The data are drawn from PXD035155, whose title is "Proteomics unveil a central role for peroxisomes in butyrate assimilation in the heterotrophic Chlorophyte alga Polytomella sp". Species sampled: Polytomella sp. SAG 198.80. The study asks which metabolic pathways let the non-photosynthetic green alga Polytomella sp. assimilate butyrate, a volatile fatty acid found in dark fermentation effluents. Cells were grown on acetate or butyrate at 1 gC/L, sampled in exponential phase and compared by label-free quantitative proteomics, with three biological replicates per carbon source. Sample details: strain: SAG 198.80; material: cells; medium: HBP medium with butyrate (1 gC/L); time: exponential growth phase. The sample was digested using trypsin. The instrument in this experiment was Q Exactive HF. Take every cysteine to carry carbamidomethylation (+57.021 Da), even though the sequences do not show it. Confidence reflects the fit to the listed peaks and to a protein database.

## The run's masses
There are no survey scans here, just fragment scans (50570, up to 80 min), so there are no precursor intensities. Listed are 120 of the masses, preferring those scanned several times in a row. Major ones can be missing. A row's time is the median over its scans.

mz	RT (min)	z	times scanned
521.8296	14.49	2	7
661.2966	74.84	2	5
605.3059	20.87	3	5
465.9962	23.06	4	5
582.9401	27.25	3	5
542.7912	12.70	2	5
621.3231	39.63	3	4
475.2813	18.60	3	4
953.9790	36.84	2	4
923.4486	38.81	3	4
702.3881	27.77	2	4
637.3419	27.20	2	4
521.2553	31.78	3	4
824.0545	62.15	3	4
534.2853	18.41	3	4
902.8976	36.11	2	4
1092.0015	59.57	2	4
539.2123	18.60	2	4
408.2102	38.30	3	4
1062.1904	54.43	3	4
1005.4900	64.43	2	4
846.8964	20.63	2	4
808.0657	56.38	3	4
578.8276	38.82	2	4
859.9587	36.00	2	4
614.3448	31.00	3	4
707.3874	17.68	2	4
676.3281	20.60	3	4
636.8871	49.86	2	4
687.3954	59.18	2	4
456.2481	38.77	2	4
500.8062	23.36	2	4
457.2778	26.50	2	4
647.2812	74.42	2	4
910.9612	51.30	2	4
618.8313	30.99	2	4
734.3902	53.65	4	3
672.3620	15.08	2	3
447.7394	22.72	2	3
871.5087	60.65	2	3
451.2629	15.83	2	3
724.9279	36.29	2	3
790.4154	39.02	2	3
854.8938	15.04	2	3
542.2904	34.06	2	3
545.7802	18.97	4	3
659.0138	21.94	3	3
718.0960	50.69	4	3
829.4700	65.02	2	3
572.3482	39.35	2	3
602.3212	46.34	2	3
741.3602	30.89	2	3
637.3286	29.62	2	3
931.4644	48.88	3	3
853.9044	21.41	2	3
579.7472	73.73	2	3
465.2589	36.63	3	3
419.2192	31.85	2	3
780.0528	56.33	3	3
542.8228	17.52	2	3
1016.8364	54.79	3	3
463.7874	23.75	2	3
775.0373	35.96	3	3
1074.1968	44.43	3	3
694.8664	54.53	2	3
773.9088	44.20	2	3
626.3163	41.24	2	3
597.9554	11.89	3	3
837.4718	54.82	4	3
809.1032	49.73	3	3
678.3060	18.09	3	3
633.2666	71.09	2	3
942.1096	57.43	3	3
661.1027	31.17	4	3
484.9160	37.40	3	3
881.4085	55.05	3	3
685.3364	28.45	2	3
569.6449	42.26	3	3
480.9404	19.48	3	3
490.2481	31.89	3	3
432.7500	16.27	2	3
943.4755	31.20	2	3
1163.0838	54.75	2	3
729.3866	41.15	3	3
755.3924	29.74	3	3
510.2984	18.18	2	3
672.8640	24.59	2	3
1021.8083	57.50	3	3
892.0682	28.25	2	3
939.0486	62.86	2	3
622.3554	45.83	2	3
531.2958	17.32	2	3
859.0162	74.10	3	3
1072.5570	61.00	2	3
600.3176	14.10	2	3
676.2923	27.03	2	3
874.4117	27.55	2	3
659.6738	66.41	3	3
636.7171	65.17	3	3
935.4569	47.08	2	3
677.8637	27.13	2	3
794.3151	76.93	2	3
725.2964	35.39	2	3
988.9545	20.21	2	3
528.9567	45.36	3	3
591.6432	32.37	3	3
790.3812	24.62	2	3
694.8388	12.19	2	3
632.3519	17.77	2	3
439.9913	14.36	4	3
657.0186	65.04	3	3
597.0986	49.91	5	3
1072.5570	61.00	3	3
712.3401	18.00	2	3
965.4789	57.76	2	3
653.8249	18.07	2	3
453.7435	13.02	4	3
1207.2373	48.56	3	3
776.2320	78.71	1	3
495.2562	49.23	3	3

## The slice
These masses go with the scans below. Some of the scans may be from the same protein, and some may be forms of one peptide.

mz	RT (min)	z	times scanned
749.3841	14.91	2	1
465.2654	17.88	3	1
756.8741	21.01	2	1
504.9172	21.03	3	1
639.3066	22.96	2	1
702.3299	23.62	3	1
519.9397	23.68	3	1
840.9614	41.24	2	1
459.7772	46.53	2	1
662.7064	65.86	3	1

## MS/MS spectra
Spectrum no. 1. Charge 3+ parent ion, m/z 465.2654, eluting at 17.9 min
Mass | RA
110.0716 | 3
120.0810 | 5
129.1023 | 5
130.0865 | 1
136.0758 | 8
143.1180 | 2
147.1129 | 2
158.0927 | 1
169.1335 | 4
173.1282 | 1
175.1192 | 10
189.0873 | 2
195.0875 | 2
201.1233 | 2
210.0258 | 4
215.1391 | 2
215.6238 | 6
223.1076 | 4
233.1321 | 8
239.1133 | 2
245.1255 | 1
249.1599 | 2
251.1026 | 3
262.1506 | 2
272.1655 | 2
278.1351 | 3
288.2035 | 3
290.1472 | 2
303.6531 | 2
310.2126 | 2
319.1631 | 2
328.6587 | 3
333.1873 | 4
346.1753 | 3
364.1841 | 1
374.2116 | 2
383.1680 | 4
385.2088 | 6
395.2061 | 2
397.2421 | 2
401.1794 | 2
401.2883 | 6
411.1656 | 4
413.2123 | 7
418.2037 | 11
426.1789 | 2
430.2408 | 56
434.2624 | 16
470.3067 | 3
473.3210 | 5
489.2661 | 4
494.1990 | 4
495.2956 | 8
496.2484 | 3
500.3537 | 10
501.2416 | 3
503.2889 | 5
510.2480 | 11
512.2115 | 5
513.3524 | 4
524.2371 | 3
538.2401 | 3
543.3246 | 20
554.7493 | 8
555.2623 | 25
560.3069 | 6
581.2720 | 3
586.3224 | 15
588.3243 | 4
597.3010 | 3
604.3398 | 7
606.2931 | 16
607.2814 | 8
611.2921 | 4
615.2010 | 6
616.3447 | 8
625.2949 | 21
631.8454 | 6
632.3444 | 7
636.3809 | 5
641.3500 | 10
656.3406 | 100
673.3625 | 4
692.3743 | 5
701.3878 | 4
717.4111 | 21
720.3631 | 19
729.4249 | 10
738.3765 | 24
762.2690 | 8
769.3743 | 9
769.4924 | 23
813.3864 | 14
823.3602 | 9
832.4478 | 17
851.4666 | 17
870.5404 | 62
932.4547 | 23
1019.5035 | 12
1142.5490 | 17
Sequence: ISEGHTILLPASR
How sure: 99%
Assigned peaks: y(1) at 175.12 | y(2) at 262.15 | y(3) at 333.19 | y(4) at 430.24 | y(4)++ at 215.62 | y(5) at 543.32 | y(5)++ at 272.17 | y(7) at 769.49 | y(8) at 870.54 | b(2) at 201.12 | b(6) at 625.29 | b(7) at 738.38 | b(8) at 851.47 | y(1)-NH3 at 158.09 | y(2)-NH3 at 245.13 | y(4)-NH3 at 413.21 | y(9)-H2O++ at 495.30 | y(11)-H2O++ at 588.32 | y(12)-H2O++ at 631.85 | b(6)-H2O at 607.28 | b(7)-H2O at 720.36 | a(2) at 173.13 | a(6) at 597.30 | immonium H at 110.07 | y(12)-H2O++ iso1 at 632.34

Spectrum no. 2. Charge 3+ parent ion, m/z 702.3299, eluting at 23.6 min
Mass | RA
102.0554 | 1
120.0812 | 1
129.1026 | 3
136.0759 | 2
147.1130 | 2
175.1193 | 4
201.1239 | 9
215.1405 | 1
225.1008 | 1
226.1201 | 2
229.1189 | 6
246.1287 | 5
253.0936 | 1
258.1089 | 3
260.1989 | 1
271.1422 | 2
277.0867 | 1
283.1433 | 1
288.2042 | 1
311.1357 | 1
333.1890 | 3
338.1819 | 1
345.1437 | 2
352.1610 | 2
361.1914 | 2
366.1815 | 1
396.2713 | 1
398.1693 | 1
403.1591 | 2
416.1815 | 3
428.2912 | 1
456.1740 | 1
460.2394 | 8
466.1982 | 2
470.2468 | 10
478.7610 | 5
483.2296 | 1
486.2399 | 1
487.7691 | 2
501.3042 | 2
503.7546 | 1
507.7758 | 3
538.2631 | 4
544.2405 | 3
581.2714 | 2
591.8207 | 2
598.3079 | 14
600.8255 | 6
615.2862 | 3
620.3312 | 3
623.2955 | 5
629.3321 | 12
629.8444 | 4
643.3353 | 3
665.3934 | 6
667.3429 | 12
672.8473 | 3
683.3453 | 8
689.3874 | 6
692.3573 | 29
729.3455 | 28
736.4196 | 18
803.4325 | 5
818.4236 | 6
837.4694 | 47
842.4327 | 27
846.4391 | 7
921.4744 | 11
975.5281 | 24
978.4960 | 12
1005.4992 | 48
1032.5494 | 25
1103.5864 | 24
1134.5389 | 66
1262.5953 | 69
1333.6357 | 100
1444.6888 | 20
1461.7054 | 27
Sequence: VESGEAAQAQEYLMQHSAR
How sure: 99%
Assigned peaks: y(1) at 175.12 | y(3) at 333.19 | y(4) at 470.25 | y(5) at 598.31 | y(6) at 729.35 | y(7) at 842.43 | y(8) at 1005.50 | y(9) at 1134.54 | y(10) at 1262.60 | y(11) at 1333.64 | y(12) at 1461.71 | b(2) at 229.12 | y(10)-NH3++ at 623.30 | a(2) at 201.12 | int. HS at 225.10 | int. QE at 258.11 | int. AAQ at 271.14 | int. SGEA at 345.14 | immonium E at 102.06 | immonium Y at 136.08

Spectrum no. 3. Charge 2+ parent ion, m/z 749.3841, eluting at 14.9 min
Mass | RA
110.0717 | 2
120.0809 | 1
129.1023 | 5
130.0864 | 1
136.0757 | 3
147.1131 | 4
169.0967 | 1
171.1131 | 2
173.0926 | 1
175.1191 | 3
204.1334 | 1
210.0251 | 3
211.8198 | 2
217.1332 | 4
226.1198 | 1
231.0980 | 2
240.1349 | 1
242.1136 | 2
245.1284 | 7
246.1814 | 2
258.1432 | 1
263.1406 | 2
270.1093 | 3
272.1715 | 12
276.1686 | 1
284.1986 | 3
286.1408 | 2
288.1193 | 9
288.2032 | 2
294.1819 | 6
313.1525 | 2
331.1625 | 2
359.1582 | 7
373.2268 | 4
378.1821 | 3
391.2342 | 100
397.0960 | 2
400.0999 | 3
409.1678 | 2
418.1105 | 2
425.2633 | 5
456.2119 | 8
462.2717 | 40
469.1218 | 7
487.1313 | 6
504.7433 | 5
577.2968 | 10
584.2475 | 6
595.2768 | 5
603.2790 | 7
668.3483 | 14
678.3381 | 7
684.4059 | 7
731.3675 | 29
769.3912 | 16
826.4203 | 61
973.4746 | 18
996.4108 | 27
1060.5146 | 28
Sequence: no reliable match

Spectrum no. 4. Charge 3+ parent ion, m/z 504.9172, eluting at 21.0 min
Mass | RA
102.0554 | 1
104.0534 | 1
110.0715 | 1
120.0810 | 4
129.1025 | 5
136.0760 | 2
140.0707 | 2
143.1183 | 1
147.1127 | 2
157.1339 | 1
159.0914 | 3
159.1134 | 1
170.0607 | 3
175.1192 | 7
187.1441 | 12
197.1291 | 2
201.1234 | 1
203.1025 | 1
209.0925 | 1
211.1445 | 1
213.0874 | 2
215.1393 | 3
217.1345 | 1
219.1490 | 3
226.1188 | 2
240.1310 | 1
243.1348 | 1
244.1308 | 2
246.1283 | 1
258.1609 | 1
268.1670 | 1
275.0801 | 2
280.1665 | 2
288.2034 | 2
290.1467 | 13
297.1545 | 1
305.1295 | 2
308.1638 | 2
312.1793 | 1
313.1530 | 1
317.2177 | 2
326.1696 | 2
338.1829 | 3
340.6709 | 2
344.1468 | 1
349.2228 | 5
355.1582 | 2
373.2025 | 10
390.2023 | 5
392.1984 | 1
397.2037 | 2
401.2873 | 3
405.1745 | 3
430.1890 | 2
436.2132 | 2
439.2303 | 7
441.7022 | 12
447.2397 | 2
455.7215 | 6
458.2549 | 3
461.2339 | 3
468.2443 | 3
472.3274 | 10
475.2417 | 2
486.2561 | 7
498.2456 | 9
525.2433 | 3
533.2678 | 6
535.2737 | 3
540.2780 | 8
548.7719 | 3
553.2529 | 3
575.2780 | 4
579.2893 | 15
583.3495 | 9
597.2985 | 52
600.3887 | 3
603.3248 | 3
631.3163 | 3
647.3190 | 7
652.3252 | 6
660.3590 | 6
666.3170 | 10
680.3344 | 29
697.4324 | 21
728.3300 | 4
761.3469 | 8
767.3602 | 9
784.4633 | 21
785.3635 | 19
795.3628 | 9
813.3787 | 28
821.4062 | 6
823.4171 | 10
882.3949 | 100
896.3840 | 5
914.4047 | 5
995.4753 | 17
Sequence: DKEILEGMGTTYR
How sure: 99%
Assigned peaks: y(1) at 175.12 | y(2) at 338.18 | y(3) at 439.23 | y(4) at 540.28 | y(5) at 597.30 | y(7) at 785.36 | y(8) at 914.40 | b(2) at 244.13 | b(4) at 486.26 | y(5)-H2O at 579.29 | y(5)-H2O++ at 290.15 | b(2)-H2O at 226.12 | b(3)-H2O at 355.16 | b(4)-H2O at 468.24 | immonium E at 102.06 | immonium M at 104.05 | immonium Y at 136.08

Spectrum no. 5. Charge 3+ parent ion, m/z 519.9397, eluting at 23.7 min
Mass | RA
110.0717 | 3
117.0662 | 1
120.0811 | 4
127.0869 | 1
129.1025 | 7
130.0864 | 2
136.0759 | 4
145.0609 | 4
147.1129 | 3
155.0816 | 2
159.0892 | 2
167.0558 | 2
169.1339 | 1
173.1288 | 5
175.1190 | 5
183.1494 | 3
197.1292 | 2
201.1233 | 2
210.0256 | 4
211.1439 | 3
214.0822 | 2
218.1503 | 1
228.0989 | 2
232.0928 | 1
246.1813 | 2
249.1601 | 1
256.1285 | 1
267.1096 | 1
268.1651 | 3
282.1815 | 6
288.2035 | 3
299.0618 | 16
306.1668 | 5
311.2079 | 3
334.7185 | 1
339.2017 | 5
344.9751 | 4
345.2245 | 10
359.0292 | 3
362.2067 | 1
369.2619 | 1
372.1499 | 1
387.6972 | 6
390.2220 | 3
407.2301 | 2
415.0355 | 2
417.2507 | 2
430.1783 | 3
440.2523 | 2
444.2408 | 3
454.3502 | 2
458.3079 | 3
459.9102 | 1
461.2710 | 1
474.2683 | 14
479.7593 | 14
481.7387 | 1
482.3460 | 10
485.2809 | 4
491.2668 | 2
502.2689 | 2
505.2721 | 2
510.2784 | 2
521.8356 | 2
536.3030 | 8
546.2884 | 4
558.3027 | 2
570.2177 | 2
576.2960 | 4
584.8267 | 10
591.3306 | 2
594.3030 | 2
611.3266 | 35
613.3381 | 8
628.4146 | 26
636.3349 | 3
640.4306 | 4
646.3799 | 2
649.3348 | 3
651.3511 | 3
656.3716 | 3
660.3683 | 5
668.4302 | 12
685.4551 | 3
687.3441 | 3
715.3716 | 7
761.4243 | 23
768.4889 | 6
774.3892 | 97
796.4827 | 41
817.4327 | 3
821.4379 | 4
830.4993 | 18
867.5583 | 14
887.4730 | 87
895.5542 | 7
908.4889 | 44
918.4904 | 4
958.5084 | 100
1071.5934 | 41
Sequence: SGSTGPLAIYHEGLR
How sure: 99%
Assigned peaks: y(1) at 175.12 | y(2) at 288.20 | y(3) at 345.22 | y(4) at 474.27 | y(5) at 611.33 | y(5)++ at 306.17 | y(6) at 774.39 | y(6)++ at 387.70 | y(7) at 887.47 | y(7)++ at 444.24 | y(8) at 958.51 | y(8)++ at 479.76 | y(9) at 1071.59 | y(9)++ at 536.30 | y(10)++ at 584.83 | y(11)++ at 613.34 | b(2) at 145.06 | b(3) at 232.09 | y(5)-NH3 at 594.30 | b(3)-H2O at 214.08 | b(5)-H2O at 372.15 | a(2) at 117.07 | int. GP-CO at 127.09 | int. GP at 155.08 | int. PL-CO at 183.15 | int. PL at 211.14 | int. TGP at 256.13 | int. HE at 267.11 | int. GPL at 268.17 | int. PLA at 282.18 | int. GPLA at 339.20 | immonium H at 110.07 | immonium Y at 136.08

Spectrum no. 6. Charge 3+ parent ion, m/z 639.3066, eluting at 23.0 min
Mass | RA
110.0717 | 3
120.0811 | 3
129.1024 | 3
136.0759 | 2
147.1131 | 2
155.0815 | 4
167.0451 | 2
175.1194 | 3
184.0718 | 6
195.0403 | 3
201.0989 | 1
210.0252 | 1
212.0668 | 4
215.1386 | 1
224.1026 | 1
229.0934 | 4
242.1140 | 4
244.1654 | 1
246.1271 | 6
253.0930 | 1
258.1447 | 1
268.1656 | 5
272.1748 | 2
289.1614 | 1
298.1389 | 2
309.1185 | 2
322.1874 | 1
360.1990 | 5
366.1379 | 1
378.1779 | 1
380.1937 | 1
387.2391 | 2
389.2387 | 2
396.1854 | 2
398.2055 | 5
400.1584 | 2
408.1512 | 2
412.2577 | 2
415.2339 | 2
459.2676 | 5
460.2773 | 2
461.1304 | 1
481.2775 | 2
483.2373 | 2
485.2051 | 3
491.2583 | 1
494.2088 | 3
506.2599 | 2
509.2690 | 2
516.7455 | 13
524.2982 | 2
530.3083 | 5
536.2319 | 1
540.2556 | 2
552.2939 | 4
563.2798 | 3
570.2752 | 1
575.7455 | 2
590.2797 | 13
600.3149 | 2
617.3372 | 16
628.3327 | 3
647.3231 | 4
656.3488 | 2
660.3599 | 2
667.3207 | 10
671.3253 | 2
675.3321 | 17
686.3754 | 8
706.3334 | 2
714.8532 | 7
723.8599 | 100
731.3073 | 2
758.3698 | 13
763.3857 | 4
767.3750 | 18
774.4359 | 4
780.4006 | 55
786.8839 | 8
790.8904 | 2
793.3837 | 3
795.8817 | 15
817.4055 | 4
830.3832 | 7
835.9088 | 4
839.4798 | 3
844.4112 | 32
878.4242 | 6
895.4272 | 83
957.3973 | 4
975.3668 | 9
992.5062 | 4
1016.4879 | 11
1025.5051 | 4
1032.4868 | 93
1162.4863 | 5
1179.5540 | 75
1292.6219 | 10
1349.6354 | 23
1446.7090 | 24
Sequence: NNPGSPGLFHDYSAVANR
How sure: 99%
Assigned peaks: y(1) at 175.12 | y(2) at 289.16 | y(3) at 360.20 | y(4) at 459.27 | y(5) at 530.31 | y(6) at 617.34 | y(7) at 780.40 | y(8) at 895.43 | y(9) at 1032.49 | y(9)++ at 516.75 | y(10) at 1179.55 | y(10)++ at 590.28 | y(12)++ at 675.33 | y(13) at 1446.71 | y(13)++ at 723.86 | y(14)++ at 767.38 | y(15)++ at 795.88 | y(16)++ at 844.41 | y(16)+++ at 563.28 | b(2) at 229.09 | y(6)-NH3 at 600.31 | y(13)-H2O++ at 714.85 | y(14)-H2O++ at 758.37 | y(15)-H2O++ at 786.88 | y(16)-NH3++ at 835.91 | b(2)-NH3 at 212.07 | b(3)-NH3 at 309.12 | b(4)-NH3 at 366.14 | a(2) at 201.10 | int. PG at 155.08 | int. PGS-H2O at 224.10 | int. PGS at 242.11 | int. HD at 253.09 | int. SAV at 258.14 | int. PGL at 268.17 | int. PGSPG at 396.19 | int. FHD at 400.16 | int. PGLF at 415.23 | int. PGSPGL at 509.27 | int. PGLFH at 552.29 | int. PGLFHD at 667.32 | immonium H at 110.07 | immonium F at 120.08 | immonium Y at 136.08

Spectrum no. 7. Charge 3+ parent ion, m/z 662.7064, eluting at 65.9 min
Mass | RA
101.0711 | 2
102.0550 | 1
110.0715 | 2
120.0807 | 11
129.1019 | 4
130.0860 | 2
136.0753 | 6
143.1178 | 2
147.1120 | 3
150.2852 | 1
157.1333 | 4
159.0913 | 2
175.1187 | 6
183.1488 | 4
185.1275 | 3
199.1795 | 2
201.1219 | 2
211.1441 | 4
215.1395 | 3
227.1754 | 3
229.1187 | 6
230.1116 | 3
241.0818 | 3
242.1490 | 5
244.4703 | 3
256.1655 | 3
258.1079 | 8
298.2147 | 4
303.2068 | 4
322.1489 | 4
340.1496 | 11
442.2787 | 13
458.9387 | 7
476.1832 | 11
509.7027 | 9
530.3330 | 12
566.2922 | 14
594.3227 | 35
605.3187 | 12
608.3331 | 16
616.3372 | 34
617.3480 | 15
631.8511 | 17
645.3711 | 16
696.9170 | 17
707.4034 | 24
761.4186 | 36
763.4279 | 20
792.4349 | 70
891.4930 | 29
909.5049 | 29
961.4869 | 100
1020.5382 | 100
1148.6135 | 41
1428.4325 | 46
Sequence: QEVALAILQEVFDNLRK
How sure: 99%
Assigned peaks: y(1) at 147.11 | y(4) at 530.33 | y(5) at 645.37 | y(6) at 792.43 | y(7) at 891.49 | y(8) at 1020.54 | y(9) at 1148.61 | b(2) at 258.11 | y(1)-H2O at 129.10 | y(1)-NH3 at 130.09 | y(9)-NH3++ at 566.29 | b(2)-NH3 at 241.08 | b(3)-NH3 at 340.15 | b(6)-H2O at 594.32 | b(7)-H2O at 707.40 | a(1) at 101.07 | a(2) at 230.11 | int. AL-CO at 157.13 | int. AL at 185.13 | int. IL-CO at 199.18 | int. EV-CO at 201.12 | int. IL at 227.18 | int. EV at 229.12 | int. LQ at 242.15 | int. ALA at 256.17 | immonium E at 102.06 | immonium F at 120.08

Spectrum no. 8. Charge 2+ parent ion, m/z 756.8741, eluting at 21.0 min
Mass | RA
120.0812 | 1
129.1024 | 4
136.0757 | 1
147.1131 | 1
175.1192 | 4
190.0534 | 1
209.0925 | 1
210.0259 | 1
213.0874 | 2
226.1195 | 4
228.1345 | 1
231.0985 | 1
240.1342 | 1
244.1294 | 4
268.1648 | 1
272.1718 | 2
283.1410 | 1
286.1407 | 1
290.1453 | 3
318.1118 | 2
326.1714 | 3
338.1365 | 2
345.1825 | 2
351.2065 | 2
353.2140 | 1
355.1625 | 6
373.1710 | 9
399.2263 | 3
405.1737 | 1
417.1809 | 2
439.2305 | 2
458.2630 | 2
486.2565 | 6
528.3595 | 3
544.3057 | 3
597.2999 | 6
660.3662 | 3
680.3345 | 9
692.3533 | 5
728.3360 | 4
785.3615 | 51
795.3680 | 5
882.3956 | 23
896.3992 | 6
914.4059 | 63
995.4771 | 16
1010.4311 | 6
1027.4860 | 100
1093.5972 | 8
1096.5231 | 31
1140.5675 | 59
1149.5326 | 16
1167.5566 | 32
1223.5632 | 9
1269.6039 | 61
The same neutral mass as scan 4, at another charge and at about the same time. The peaks in common include that scan's b(2), b(4), y(1), y(3), y(5), y(7) and y(8).
Sequence: DKEILEGMGTTYR
How sure: 99%
Assigned peaks: y(1) at 175.12 | y(3) at 439.23 | y(5) at 597.30 | y(6) at 728.34 | y(7) at 785.36 | y(8) at 914.41 | y(9) at 1027.49 | y(10) at 1140.57 | y(11) at 1269.60 | b(2) at 244.13 | b(3) at 373.17 | b(4) at 486.26 | y(8)-H2O at 896.40 | b(2)-H2O at 226.12 | b(3)-H2O at 355.16 | a(4) at 458.26 | int. EGM at 318.11 | immonium Y at 136.08

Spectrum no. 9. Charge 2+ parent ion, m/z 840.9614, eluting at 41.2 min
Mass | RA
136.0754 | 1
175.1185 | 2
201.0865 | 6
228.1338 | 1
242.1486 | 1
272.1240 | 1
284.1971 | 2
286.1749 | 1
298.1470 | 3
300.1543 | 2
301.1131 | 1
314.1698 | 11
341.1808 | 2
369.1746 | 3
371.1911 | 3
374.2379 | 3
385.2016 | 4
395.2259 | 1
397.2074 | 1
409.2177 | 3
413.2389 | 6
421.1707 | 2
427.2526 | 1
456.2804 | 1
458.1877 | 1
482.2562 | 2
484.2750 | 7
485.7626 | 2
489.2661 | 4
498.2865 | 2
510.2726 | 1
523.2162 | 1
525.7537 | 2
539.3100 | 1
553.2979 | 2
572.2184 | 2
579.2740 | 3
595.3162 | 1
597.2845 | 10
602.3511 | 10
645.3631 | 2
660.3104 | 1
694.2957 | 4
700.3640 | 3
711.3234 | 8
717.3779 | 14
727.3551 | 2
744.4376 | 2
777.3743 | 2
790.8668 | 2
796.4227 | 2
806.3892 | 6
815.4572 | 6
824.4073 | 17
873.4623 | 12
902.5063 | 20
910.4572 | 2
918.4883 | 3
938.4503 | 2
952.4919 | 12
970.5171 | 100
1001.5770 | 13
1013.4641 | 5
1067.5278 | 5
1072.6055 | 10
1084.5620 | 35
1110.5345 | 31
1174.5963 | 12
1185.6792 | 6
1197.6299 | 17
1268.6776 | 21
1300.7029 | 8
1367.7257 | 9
Sequence: AEIVALNPGVDLDNIK
How sure: 99%
Assigned peaks: y(3) at 374.24 | y(4) at 489.27 | y(5) at 602.35 | y(6) at 717.38 | y(8) at 873.46 | y(9) at 970.52 | y(9)++ at 485.76 | y(10) at 1084.56 | y(11) at 1197.63 | y(12) at 1268.68 | b(2) at 201.09 | b(3) at 314.17 | b(4) at 413.24 | b(5) at 484.28 | y(10)-NH3 at 1067.53 | b(4)-H2O at 395.23 | a(3) at 286.17 | a(5) at 456.28 | int. LN at 228.13 | int. GVD at 272.12 | int. IVA at 284.20 | int. PGVD at 369.17 | int. DLDN at 458.19 | int. PGVDL at 482.26 | int. PGVDLD at 597.28

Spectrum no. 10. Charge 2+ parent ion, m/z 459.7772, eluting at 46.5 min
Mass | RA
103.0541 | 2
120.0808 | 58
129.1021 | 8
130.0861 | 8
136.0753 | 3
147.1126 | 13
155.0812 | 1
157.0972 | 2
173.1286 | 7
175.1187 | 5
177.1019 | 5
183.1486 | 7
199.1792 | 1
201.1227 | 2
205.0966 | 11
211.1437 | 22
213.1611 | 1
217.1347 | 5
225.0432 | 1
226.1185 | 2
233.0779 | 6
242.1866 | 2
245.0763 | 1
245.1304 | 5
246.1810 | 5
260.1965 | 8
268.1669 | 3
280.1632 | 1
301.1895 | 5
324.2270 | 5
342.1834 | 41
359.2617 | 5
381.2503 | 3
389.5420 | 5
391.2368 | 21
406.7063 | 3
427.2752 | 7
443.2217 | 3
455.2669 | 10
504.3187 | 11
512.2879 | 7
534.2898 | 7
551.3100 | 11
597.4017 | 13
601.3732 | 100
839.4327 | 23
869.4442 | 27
Sequence: FGLPLMLK
How sure: 99%
Assigned peaks: y(1) at 147.11 | y(2) at 260.20 | y(3) at 391.24 | y(4) at 504.32 | y(5) at 601.37 | y(5)++ at 301.19 | b(2) at 205.10 | y(1)-H2O at 129.10 | y(1)-NH3 at 130.09 | y(2)-H2O at 242.19 | a(2) at 177.10 | int. LP-CO at 183.15 | int. LP at 211.14 | int. LM-CO at 217.13 | int. LM at 245.13 | int. GLP at 268.17 | int. LPL at 324.23 | int. PLM at 342.18 | int. GLPL at 381.25 | int. LPLM at 455.27 | immonium F at 120.08

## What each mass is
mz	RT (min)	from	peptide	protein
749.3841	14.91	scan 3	unknown	-
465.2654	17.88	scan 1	ISEGHTILLPASR	LysM domain-containing protein (A0A7S0UNS3)
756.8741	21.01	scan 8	DKEILEGMGTTYR	LysM domain-containing protein (A0A7S0UNS3)
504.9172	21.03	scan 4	DKEILEGMGTTYR	LysM domain-containing protein (A0A7S0UNS3)
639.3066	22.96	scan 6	NNPGSPGLFHDYSAVANR	Acyl-[acyl-carrier-protein] desaturase (A0A7S0UXQ4)
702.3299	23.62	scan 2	VESGEAAQAQEYLMQHSAR	Acyl-[acyl-carrier-protein] desaturase (A0A7S0UXQ4)
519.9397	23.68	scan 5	SGSTGPLAIYHEGLR	Uncharacterized protein (A0A7S0YGY4)
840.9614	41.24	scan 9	AEIVALNPGVDLDNIK	LysM domain-containing protein (A0A7S0UNS3)
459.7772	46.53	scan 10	FGLPLMLK	ATP-grasp domain-containing protein (A0A7S0V287)
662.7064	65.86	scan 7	QEVALAILQEVFDNLRK	Uncharacterized protein (A0A7S0YGY4)

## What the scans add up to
- Scans 1, 4, 8 and 9: 3 peptides of LysM domain-containing protein (PPAR00522_LOCUS1652, A0A7S0UNS3, Polytomella parva). These scans cover residues 83-95, 100-112 and 134-149 of its 217 residues.
- Scans 2 and 6: 2 peptides of Acyl-[acyl-carrier-protein] desaturase (PPAR00522_LOCUS7100, A0A7S0UXQ4, Polytomella parva). These scans cover residues 378-395 and 422-440 of its 476 residues.
- Scans 5 and 7: 2 peptides of Uncharacterized protein (PPAR00522_LOCUS11856, A0A7S0YGY4, Polytomella parva). These scans cover residues 99-113 and 123-139 of its 190 residues.